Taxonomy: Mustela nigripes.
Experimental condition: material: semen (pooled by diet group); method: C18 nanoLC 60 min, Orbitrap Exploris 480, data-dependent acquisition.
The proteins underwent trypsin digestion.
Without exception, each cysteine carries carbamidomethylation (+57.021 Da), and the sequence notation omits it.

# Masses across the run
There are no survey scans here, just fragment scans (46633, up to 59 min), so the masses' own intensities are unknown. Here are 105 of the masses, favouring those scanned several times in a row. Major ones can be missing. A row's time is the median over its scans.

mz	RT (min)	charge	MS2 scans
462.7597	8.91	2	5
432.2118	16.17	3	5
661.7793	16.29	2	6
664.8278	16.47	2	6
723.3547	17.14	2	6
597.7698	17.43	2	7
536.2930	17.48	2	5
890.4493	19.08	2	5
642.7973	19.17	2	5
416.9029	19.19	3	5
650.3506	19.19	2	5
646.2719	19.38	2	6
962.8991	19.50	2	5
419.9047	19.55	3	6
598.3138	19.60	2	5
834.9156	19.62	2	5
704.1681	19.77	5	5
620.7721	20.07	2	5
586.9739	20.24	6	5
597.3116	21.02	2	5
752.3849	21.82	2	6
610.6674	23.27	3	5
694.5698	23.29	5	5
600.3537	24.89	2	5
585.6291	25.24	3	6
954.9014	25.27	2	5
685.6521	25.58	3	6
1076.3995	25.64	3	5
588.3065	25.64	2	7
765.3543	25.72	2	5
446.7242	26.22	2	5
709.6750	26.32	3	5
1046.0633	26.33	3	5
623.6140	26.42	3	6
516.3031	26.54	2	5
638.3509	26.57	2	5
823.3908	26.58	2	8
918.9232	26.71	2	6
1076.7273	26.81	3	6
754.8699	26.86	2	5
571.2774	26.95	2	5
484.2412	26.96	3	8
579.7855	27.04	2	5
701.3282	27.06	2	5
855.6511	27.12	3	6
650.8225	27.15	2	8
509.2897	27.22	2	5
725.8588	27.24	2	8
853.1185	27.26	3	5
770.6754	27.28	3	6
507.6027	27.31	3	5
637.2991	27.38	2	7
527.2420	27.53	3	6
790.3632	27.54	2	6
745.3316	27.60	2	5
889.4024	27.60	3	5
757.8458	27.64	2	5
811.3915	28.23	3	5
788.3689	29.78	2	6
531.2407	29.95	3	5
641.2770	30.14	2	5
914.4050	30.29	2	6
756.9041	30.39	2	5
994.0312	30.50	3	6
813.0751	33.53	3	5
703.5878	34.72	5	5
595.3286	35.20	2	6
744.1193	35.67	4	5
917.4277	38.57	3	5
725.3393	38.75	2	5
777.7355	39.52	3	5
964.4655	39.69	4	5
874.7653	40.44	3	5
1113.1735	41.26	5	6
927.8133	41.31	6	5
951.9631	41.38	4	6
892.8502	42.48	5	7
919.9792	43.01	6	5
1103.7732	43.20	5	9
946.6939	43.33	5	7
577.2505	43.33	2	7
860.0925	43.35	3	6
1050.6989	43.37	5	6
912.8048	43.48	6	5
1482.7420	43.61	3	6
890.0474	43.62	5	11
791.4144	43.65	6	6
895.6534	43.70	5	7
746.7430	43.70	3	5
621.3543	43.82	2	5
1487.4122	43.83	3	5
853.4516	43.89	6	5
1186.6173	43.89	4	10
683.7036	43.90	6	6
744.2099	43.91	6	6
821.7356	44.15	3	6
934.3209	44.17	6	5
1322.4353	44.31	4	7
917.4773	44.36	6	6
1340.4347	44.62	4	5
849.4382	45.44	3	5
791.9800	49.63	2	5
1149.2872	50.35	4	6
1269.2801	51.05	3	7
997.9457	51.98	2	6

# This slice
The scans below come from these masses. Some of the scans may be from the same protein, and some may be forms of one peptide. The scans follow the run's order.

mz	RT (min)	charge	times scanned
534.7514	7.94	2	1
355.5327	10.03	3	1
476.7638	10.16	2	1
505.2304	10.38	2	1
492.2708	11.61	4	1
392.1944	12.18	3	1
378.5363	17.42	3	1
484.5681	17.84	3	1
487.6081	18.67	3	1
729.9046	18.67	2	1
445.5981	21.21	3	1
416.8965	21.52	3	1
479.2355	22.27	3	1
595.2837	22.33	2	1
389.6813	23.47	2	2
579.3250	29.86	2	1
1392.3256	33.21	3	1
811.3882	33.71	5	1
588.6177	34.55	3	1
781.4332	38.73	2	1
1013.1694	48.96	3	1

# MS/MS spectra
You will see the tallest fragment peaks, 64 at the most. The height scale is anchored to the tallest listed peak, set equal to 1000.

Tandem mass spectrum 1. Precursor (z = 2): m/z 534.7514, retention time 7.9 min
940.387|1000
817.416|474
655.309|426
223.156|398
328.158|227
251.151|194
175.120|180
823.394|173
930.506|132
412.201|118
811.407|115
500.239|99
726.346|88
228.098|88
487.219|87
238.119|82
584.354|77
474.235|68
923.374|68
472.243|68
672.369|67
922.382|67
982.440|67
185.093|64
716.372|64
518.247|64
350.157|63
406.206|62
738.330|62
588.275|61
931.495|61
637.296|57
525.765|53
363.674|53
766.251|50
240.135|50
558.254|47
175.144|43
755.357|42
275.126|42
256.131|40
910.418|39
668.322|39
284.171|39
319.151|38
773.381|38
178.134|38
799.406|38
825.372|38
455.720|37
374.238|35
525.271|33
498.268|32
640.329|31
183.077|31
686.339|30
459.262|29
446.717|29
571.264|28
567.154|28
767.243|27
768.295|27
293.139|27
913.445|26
Fragment matches: y2 +HH 293.139, y3 +G 350.157, y4 +H 487.219, y5 +A 558.254, y6 +P 655.309, y6++ 328.158, y7 +A 726.346, y7++ 363.674, y8 +P 823.394, y8++ 412.201, y9 +S 910.418, y9++ 455.720, b10 913.445, y2-H2O 275.126, y9-H2O++ 446.717, b3-H2O 228.098, internal-SPA-H2O 238.119, internal-APA 240.135, internal-SPA 256.131, internal-PAHGH 500.239
Best hit: ASSPAPAHGHH
How sure: almost certain
Alternative assignments: none in contention
Source protein: ATP synthase membrane subunit 6.8PL (ATP5MJ, M3XT73, Mustela putorius)

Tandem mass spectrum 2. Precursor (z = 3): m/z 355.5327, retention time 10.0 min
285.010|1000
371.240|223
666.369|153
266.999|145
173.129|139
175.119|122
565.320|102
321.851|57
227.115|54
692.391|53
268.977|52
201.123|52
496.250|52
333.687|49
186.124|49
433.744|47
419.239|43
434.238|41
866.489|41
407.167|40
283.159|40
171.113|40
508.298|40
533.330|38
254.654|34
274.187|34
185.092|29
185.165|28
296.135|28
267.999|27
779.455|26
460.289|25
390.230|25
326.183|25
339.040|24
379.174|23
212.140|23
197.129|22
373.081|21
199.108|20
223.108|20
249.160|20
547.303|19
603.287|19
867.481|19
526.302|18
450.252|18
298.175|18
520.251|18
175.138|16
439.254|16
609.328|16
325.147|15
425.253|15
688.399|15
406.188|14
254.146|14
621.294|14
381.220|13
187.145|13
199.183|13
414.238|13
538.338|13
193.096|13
Fragment matches: y1 +R 175.119, y2 +V 274.187, y3 +P 371.240, y3++ 186.124, y4 +H 508.298, y4++ 254.654, y5 +G 565.320, y5++ 283.159, y6 +T 666.369, y6++ 333.687, y7 +L 779.455, y7++ 390.230, y8 +S 866.489, y8++ 433.744, y9+++ +P 321.851, b2 +TP 199.108, b4-H2O 381.220, a2 171.113, internal-TGH 296.135, internal-PSL 298.175
Best hit: TPSLTGHPVR
How sure: almost certain
Alternative assignments: none in contention
Source protein: Protein FAM205C (FAM205C, A0A8U0MM16, Mustela putorius)

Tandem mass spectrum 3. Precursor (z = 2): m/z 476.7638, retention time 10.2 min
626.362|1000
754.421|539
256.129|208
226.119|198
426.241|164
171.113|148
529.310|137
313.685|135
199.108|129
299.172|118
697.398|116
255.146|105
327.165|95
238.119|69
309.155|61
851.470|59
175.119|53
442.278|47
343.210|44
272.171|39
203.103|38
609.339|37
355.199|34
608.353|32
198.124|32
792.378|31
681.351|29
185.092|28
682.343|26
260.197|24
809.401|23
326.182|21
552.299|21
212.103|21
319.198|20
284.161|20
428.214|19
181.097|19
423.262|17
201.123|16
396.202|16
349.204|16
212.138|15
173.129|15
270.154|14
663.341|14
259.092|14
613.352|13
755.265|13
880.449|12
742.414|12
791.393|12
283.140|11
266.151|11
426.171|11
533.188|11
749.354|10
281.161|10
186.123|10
Fragment matches: y1 +R 175.119, y2 +P 272.171, y3 +A 343.210, y4 +V 442.278, y5 +S 529.310, y6 +P 626.362, y6++ 313.685, y7 +A 697.398, y7++ 349.204, y8 +G 754.421, y9 +P 851.470, y9++ 426.241, b2 +TP 199.108, b3 +G 256.129, b4 +A 327.165, b8 681.351, y2-NH3 255.146, y3-NH3 326.182, y6-H2O 608.353, y6-NH3 609.339, b2-H2O 181.097, b3-H2O 238.119, b4-H2O 309.155, b8-H2O 663.341, a2 171.113, a4 299.172, internal-PS 185.092, internal-PGA 226.119, internal-PSV-H2O 266.151, internal-PSV 284.161, internal-APSV 355.199
Best hit: TPGAPSVAPR
How sure: almost certain
Alternative assignments: none in contention
Source protein: Testis-expressed protein 101 isoform X2 (TEX101, A0A8U0N5J9, Mustela putorius)

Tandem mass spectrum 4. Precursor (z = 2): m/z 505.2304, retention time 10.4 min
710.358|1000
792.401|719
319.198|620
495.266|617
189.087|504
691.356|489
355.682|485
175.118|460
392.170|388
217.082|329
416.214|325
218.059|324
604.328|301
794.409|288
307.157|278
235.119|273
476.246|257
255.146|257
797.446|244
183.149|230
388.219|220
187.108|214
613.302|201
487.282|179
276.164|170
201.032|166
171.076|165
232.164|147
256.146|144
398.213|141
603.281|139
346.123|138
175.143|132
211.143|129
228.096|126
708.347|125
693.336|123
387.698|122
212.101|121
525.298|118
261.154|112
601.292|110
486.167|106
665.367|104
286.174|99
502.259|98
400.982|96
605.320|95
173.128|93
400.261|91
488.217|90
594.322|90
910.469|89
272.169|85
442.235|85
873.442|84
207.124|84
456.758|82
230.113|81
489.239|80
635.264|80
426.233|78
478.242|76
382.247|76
Fragment matches: y1 +R 175.118, y3 +GC 392.170, y5 +VI 604.328, y6 +S 691.356, y7 +T 792.401, b2 +GC 218.059, y7-H2O++ 387.698
Best hit: GCTSVIGCR
How sure: almost certain
Alternative assignments: none in contention
Source protein: Testis-expressed protein 101 isoform X2 (TEX101, A0A8U0N5J9, Mustela putorius)

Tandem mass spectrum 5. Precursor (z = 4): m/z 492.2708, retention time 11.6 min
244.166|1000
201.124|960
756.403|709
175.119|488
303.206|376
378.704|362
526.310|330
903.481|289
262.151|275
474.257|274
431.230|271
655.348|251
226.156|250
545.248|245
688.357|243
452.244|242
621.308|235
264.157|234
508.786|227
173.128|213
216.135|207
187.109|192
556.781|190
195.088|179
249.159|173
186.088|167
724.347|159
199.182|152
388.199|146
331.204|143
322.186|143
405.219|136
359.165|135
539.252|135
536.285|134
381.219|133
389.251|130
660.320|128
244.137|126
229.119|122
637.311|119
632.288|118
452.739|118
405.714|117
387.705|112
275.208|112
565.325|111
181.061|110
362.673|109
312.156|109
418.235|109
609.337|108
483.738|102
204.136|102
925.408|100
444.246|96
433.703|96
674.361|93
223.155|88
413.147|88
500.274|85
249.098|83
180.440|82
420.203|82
Fragment matches: y2 +PK 244.166, y6 688.357, y8 +SK 903.481, y8++ 452.244, y9++ +L 508.786, y10++ +L 565.325, b2 +GQ 186.088, b6 637.311, b7++ +S 362.673, y2-H2O 226.156, y9-NH3++ 500.274, internal-LSKD 444.246
Best hit: GQGHKESILLSKDETVPK
How sure: highly likely
Alternative assignments: none in contention
Source protein: Protein FAM205C (FAM205C, A0A8U0MM16, Mustela putorius)

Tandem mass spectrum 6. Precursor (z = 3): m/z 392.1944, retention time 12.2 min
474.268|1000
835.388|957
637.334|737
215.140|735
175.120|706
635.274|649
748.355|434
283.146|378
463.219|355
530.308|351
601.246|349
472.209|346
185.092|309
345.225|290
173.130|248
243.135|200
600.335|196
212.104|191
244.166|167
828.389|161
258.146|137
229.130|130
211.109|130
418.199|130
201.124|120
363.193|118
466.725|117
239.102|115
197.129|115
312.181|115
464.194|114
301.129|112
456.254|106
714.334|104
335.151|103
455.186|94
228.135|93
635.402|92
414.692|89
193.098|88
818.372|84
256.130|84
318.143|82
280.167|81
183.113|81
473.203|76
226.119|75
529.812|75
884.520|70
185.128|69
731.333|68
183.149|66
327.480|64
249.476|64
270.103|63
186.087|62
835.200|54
Fragment matches: y1 +R 175.120, y2 +H 312.181, y3 +C 472.209, y4 +Y 635.274, y4++ 318.143, y5 +L 748.355, y6 +S 835.388, y6++ 418.199, y7++ +P 466.725, b2 +LE 243.135, y3-NH3 455.186, y5-NH3 731.333, y6-NH3 818.372, a2 215.140
Best hit: LEPSLYCHR
How sure: almost certain
Alternative assignments: none in contention
Source protein: Testis-expressed protein 101 isoform X2 (TEX101, A0A8U0N5J9, Mustela putorius)

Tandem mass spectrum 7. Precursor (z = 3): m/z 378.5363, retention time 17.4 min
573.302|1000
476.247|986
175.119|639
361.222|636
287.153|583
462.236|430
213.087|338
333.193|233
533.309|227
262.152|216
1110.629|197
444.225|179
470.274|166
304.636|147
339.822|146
Fragment matches: y1 +R 175.119, y2 +S 262.152, y3 +V 361.222, y4 +D 476.247, y5 +P 573.302, y5++ 287.153, b3 +KGF 333.193, b4 +E 462.236, b4-H2O 444.225, internal-PD 213.087
Best hit: KGFEVPDVSR
How sure: almost certain
Alternative assignments: none in contention
Source protein: Protein FAM205C (FAM205C, A0A8U0MM16, Mustela putorius)

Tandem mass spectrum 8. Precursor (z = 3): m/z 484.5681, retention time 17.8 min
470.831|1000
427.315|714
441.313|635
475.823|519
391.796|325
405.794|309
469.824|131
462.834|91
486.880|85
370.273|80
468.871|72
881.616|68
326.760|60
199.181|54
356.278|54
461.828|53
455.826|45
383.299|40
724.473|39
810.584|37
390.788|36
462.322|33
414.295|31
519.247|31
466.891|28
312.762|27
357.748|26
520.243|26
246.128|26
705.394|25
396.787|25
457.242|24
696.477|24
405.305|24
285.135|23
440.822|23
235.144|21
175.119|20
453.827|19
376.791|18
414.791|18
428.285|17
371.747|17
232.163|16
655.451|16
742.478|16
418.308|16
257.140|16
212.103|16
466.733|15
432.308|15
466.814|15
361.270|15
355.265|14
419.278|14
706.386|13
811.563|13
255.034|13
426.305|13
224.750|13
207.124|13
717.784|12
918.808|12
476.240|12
Fragment matches: y4 520.243, b2 +HF 285.135, b4 +PH 519.247, b7++ +WIN 466.733, a2 257.140
Best hit: HFPHWINPEM[+15.9949]K
How sure: highly likely
Alternative assignments: none in contention
Source protein: Protein FAM205C (FAM205C, A0A8U0MM16, Mustela putorius)

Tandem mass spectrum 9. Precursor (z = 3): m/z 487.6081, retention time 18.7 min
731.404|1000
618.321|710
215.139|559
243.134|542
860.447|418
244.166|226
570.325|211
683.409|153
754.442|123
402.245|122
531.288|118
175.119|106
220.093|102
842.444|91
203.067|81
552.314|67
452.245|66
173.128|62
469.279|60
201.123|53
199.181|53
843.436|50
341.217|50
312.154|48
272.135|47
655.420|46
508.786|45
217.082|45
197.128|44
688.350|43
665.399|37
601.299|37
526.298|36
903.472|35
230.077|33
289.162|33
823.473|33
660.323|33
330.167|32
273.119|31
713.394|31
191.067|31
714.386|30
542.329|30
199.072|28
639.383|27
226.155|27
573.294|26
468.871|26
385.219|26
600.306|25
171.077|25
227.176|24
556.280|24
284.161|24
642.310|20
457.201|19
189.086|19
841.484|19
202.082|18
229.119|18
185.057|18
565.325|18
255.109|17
Fragment matches: y2 +PK 244.166, y6 688.350, y8 +SK 903.472, y8++ 452.245, y9++ +L 508.786, y10++ +L 565.325, b2 +ES 217.082, b3 +I 330.167, y2-H2O 226.155, b2-H2O 199.072, b3-H2O 312.154, b7-NH3 754.442, a2 189.086
Best hit: ESILLSKDETVPK with an M+2 precursor
How sure: more likely than not
Alternative assignments: none in contention
Source protein: Protein FAM205C (FAM205C, A0A8U0MM16, Mustela putorius), if the peptide is right

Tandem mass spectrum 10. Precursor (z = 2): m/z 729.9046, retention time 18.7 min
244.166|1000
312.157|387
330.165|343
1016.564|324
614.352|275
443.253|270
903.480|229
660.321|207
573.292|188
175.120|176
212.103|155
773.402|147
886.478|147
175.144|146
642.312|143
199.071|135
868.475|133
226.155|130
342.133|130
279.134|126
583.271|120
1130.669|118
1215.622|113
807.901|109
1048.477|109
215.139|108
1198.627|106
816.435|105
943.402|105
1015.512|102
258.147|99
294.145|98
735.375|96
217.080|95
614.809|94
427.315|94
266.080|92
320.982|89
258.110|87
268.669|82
Fragment matches: y2 +PK 244.166, y7 816.435, y8 +S 903.480, y9 +L 1016.564, b2 +ES 217.080, b3 +I 330.165, b4 +L 443.253, b8 886.478, b9 +E 1015.512, y2-H2O 226.155, b2-H2O 199.071, b3-H2O 312.157, b8-H2O 868.475, b11-NH3 1198.627
Best hit: ESILLSKDETVPK
How sure: almost certain
Alternative assignments: none in contention
Source protein: Protein FAM205C (FAM205C, A0A8U0MM16, Mustela putorius)

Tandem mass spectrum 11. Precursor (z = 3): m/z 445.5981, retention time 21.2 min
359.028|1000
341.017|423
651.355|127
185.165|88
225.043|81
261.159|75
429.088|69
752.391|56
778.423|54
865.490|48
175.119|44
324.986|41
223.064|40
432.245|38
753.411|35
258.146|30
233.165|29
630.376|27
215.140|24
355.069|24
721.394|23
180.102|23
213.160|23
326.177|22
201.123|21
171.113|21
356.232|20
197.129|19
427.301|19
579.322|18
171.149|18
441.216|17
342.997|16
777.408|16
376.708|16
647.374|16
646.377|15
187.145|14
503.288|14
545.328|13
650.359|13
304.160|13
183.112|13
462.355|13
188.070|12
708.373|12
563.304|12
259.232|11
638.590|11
Fragment matches: y1 +R 175.119, y2 +E 304.160, y3 +H 441.216, y5 +PI 651.355, y5++ 326.177, y6 +T 752.391, y6++ 376.708, y7 +I 865.490, b2 +IV 213.160, a2 185.165
Best hit: IVSGIITPIHER
How sure: almost certain
Alternative assignments: none in contention
Source protein: Proteasome inhibitor PI31 subunit (PSMF1, M3Z2L5, Mustela putorius)

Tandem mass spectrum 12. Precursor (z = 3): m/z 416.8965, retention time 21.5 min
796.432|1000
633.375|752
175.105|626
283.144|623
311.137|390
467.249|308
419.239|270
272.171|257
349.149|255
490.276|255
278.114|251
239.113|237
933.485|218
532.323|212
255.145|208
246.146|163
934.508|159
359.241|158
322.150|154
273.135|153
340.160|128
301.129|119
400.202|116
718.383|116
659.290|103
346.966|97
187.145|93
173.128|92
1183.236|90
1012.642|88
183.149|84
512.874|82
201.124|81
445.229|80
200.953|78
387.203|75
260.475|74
Fragment matches: y2 +PR 272.171, y3 +F 419.239, y4 +I 532.323, y5 +T 633.375, y6 +Y 796.432, y7 +H 933.485, y7++ 467.249, y2-NH3 255.145, a2 187.145, internal-TH 239.113, internal-HY-CO 273.135, internal-HY 301.129, internal-TTH-H2O 322.150, internal-TTH 340.160
Best hit: ITTHYTIFPR
How sure: almost certain
Alternative assignments: none in contention
Source protein: Electron transfer flavoprotein-ubiquinone oxidoreductase (ETFDH, M3Z333, Mustela putorius)

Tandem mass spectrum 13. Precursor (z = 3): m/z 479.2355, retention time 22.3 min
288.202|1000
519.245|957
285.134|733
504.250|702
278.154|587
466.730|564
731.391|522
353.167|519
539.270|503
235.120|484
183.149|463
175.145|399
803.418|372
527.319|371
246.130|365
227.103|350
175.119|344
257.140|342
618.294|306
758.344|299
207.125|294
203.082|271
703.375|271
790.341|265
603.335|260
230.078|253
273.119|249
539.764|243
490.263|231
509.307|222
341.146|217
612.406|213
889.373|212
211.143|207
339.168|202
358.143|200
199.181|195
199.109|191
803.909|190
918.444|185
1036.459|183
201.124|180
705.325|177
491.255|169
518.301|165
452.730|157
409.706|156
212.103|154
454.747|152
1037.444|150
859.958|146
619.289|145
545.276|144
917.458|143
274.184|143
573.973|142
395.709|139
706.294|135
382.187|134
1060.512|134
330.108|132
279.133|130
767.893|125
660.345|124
Against scan 8, this peptide measures about 16.00 Da lighter. The peaks in common include scan 8's b2, b4 and b7++. Moved by the same mass: scan 8's y4 to 504.250.
Fragment matches: y2 +MK 278.154, y4 +PE 504.250, y5 +N 618.294, y7 +WI 917.458, b2 +HF 285.134, b3 +P 382.187, b4 +H 519.245, b5 +W 705.325, b5++ 353.167, b6++ +I 409.706, b7++ +N 466.730, a2 257.140, a4 491.255, internal-NPE 341.146, internal-PEM 358.143
Best hit: HFPHWINPEMK
How sure: almost certain
Alternative assignments: none in contention
Source protein: Protein FAM205C (FAM205C, A0A8U0MM16, Mustela putorius)

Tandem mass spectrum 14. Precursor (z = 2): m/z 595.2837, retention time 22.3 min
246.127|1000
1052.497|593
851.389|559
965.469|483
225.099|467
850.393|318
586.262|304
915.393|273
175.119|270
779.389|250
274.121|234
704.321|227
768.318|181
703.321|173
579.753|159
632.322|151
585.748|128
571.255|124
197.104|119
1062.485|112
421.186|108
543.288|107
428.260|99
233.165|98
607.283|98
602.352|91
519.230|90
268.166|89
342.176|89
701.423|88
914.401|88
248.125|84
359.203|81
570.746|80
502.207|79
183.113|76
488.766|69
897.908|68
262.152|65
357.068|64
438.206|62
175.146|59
Fragment matches: y1 +R 175.119, y2 +S 262.152, y3 +P 359.203, y5 +LC 632.322, y6 +F 779.389, y7 +W 965.469, y8 +S 1052.497, b2 +HS 225.099, y3-NH3 342.176, y4-NH3 502.207, a2 197.104, internal-SWF 421.186
Best hit: HSWFLCPSR
How sure: almost certain
Alternative assignments: none in contention
Source protein: Protein FAM205C (FAM205C, A0A8U0MM16, Mustela putorius)

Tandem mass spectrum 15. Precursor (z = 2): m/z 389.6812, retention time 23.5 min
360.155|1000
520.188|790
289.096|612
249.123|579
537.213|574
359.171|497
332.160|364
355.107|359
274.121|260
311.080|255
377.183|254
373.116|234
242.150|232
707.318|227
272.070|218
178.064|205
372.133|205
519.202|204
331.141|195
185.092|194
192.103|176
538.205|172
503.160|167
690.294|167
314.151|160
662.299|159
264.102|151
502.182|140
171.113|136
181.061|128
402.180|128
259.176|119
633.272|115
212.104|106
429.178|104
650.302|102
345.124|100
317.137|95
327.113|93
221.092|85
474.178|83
Fragment matches: nothing assigned
Best hit: no reliable match

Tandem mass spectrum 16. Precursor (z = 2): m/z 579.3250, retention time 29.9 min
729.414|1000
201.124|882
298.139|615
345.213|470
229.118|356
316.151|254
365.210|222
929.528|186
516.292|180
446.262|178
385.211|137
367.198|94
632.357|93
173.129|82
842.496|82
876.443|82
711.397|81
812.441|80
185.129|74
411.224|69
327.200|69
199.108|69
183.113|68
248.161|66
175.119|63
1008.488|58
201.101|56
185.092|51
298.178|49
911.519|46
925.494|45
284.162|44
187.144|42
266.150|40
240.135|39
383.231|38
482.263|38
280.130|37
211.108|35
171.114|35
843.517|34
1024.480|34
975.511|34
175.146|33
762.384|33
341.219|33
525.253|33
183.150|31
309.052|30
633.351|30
Fragment matches: y2 +TK 248.161, y3 +P 345.213, y4 +T 446.262, y6 +SV 632.357, y7 +P 729.414, y7++ 365.210, y8 +L 842.496, y9 +S 929.528, b2 +DL 229.118, b3 +S 316.151, y3-H2O 327.200, y7-H2O 711.397, y9-H2O 911.519, b2-H2O 211.108, b3-H2O 298.139, b4-H2O 411.224, a2 201.124, internal-TP-CO 171.114, internal-PS 185.092, internal-TP 199.108, internal-PSV-H2O 266.150, internal-PSV 284.162, internal-SLP 298.178, internal-PSVTP 482.263
Best hit: DLSLPSVTPTK
How sure: almost certain
Alternative assignments: none in contention
Source protein: Protein FAM205C (FAM205C, A0A8U0MM16, Mustela putorius)

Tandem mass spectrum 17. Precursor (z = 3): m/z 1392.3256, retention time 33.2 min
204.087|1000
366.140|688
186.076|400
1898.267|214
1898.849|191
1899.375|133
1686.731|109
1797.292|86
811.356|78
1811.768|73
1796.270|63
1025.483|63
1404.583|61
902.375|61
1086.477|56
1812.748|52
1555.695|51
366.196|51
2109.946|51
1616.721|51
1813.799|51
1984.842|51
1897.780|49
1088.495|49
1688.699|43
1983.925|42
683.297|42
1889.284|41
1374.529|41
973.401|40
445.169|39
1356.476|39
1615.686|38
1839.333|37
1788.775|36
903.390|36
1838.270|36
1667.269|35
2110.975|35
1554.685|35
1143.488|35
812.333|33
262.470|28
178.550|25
Fragment matches: nothing assigned
Best hit: no confident match

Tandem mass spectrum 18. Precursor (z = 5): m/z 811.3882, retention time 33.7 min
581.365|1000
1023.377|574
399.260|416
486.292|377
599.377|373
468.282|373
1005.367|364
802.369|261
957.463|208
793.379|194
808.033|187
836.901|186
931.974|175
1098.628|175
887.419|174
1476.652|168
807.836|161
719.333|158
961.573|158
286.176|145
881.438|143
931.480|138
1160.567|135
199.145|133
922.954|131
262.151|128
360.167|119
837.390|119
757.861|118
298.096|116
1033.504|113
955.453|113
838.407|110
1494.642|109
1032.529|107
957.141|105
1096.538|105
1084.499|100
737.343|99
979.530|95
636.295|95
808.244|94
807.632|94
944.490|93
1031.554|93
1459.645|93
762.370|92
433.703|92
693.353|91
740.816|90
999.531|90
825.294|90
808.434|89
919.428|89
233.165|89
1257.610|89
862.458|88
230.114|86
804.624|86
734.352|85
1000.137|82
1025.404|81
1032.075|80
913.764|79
Fragment matches: y2 +SR 262.151, y6 734.352, y12++ 693.353, y13++ +E 757.861, y14++ +A 793.379, y15++ +S 836.901, y16++ +T 887.419, y20++ 1096.538, y23+++ +PSH 838.407, y25+++ +EN 919.428, y26+++ +L 957.141, y28+++ +TQ 1033.504, b2 +HC 298.096, b5 +PQL 636.295, b6 +T 737.343, b8 +FA 955.453, b6-H2O 719.333, b6-H2O++ 360.167, b7-H2O++ 433.703, internal-ALT 286.176
Best hit: HCPQLTFATQLENPSHFSALTSAEGTDLHKENTQSR
How sure: highly likely
Alternative assignments: none in contention
Source protein: Protein FAM205C (FAM205C, A0A8U0MM16, Mustela putorius)

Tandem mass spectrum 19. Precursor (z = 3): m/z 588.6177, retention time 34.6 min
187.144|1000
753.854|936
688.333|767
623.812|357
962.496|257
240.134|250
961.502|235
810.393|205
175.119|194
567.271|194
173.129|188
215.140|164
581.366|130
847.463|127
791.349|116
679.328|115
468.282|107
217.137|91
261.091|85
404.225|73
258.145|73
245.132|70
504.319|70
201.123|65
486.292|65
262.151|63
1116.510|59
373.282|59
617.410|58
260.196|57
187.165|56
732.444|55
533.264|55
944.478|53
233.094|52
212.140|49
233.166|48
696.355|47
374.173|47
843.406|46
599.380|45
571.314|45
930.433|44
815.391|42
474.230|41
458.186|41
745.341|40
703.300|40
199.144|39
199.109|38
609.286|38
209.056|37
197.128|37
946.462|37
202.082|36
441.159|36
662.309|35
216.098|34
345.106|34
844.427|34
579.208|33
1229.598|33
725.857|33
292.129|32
Fragment matches: y1 +R 175.119, y3 +TQ 404.225, y4 +E 533.264, y5 +E 662.309, y6 +E 791.349, y7++ +R 474.230, y8++ +W 567.271, y9++ +L 623.812, y10++ +E 688.333, y11++ +M 753.854, y12++ +L 810.393, b3 +GSL 258.145, y7-NH3 930.433, y8-NH3 1116.510, y9-NH3 1229.598, y10-H2O++ 679.328, y11-NH3++ 745.341, b3-H2O 240.134, internal-SL-CO 173.129, internal-SL 201.123, internal-LM-CO 217.137, internal-ME-CO 233.094, internal-LM 245.132, internal-ME 261.091, internal-LME 374.173
Best hit: GSLMELWREEETQR
How sure: almost certain
Alternative assignments: none in contention
Source protein: Testis-expressed protein 101 isoform X2 (TEX101, A0A8U0N5J9, Mustela putorius)

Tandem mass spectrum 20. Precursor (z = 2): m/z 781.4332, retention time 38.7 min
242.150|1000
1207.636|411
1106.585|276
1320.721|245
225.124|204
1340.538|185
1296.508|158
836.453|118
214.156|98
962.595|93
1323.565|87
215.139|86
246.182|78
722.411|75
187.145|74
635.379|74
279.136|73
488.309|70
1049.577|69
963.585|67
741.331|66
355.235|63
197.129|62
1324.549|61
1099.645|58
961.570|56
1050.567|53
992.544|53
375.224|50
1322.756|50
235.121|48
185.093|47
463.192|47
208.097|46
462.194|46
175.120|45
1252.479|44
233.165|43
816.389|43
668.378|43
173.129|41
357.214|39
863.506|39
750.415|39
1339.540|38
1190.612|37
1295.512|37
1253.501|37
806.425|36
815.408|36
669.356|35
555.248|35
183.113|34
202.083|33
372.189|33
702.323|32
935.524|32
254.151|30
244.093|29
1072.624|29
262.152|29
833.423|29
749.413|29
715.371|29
Fragment matches: y2 +VK 246.182, y3 +E 375.224, y4 +L 488.309, y5 +F 635.379, y6 +S 722.411, y7 +N 836.453, y8 +V 935.524, y9 +G 992.544, y11 +GG 1106.585, y12 +T 1207.636, y13 +I 1320.721, b2 +LQ 242.150, b3 +I 355.235, y3-H2O 357.214, y12-NH3 1190.612, b2-NH3 225.124, a2 214.156, internal-IT-CO 187.145, internal-IT-H2O 197.129, internal-NS 202.083, internal-IT 215.139
Best hit: LQITGGGVNSFLEVK
How sure: almost certain
Alternative assignments: none in contention
Source protein: Testis-expressed protein 101 isoform X2 (TEX101, A0A8U0N5J9, Mustela putorius)

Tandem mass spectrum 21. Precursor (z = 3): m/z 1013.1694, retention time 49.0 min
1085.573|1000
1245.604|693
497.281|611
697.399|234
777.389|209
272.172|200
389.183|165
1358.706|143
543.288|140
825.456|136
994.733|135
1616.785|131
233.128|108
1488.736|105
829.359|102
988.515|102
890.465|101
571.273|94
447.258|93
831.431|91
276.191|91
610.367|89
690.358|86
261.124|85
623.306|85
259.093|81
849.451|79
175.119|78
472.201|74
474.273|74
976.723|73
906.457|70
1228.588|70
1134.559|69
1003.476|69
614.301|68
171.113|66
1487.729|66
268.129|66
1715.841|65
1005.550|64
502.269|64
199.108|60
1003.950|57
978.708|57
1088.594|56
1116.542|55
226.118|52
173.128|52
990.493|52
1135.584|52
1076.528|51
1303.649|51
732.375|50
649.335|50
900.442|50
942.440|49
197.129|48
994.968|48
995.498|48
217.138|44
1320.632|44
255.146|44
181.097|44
Fragment matches: y1 +R 175.119, y2 +P 272.172, y4 +PQ 497.281, y5 +L 610.367, y6 +S 697.399, y7 +Q 825.456, y8 +Y 988.515, y9 +P 1085.573, y9++ 543.288, y10 +C 1245.604, y10++ 623.306, y12 +EI 1487.729, y13 +E 1616.785, y14 +V 1715.841, b4 389.183, b5 +I 502.269, b6 +F 649.335, b8 +TV 849.451, b11 +GPM 1134.559, y2-NH3 255.146, y10-H2O++ 614.301, b7-H2O 732.375, a2 217.138, a5 474.273, internal-GI 171.113, internal-PQ 226.118, internal-PY-CO 233.128, internal-EE 259.093, internal-PY 261.124, internal-GPMW 472.201, y12 13C 1488.736
Best hit: LMSGIFTVGPMWVEEICPYQSLPQPR with an M+2 precursor
How sure: almost certain
Alternative assignments: none in contention
Source protein: Testis-expressed protein 101 isoform X2 (TEX101, A0A8U0N5J9, Mustela putorius)

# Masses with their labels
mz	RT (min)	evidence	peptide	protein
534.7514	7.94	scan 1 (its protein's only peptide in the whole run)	ASSPAPAHGHH	ATP5MJ (rests on one peptide)
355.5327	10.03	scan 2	TPSLTGHPVR	FAM205C
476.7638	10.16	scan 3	TPGAPSVAPR	TEX101
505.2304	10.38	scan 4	GCTSVIGCR	TEX101
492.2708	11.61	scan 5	GQGHKESILLSKDETVPK	FAM205C
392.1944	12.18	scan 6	LEPSLYCHR	TEX101
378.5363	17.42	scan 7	KGFEVPDVSR	FAM205C
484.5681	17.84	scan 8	HFPHWINPEM[+15.9949]K	FAM205C
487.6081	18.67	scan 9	ESILLSKDETVPK with an M+2 precursor (uncertain)	FAM205C, if the peptide is right
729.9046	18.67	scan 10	ESILLSKDETVPK	FAM205C
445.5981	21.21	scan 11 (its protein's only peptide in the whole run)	IVSGIITPIHER	PSMF1 (rests on one peptide)
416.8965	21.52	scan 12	ITTHYTIFPR	ETFDH
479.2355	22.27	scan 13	HFPHWINPEMK	FAM205C
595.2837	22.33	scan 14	HSWFLCPSR	FAM205C
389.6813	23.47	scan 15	unlabelled	-
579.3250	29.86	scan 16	DLSLPSVTPTK	FAM205C
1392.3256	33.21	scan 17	unlabelled	-
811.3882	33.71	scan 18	HCPQLTFATQLENPSHFSALTSAEGTDLHKENTQSR	FAM205C
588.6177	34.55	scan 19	GSLMELWREEETQR	TEX101
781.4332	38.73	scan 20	LQITGGGVNSFLEVK	TEX101
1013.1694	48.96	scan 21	LMSGIFTVGPMWVEEICPYQSLPQPR with an M+2 precursor	TEX101

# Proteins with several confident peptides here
- Scans 2, 5, 7, 8, 10, 13, 14, 16 and 18: 8 peptides of Protein FAM205C (FAM205C, A0A8U0MM16, Mustela putorius). These scans cover residues 375-385, 418-427, 473-501, 510-519, 554-562 and 567-602 of its 615 residues. Scan 9 may belong here too.
- Scans 3, 4, 6, 19, 20 and 21: 6 peptides of Testis-expressed protein 101 isoform X2 (TEX101, A0A8U0N5J9, Mustela putorius). These scans cover residues 22-30, 118-141 and 173-222 of its 253 residues.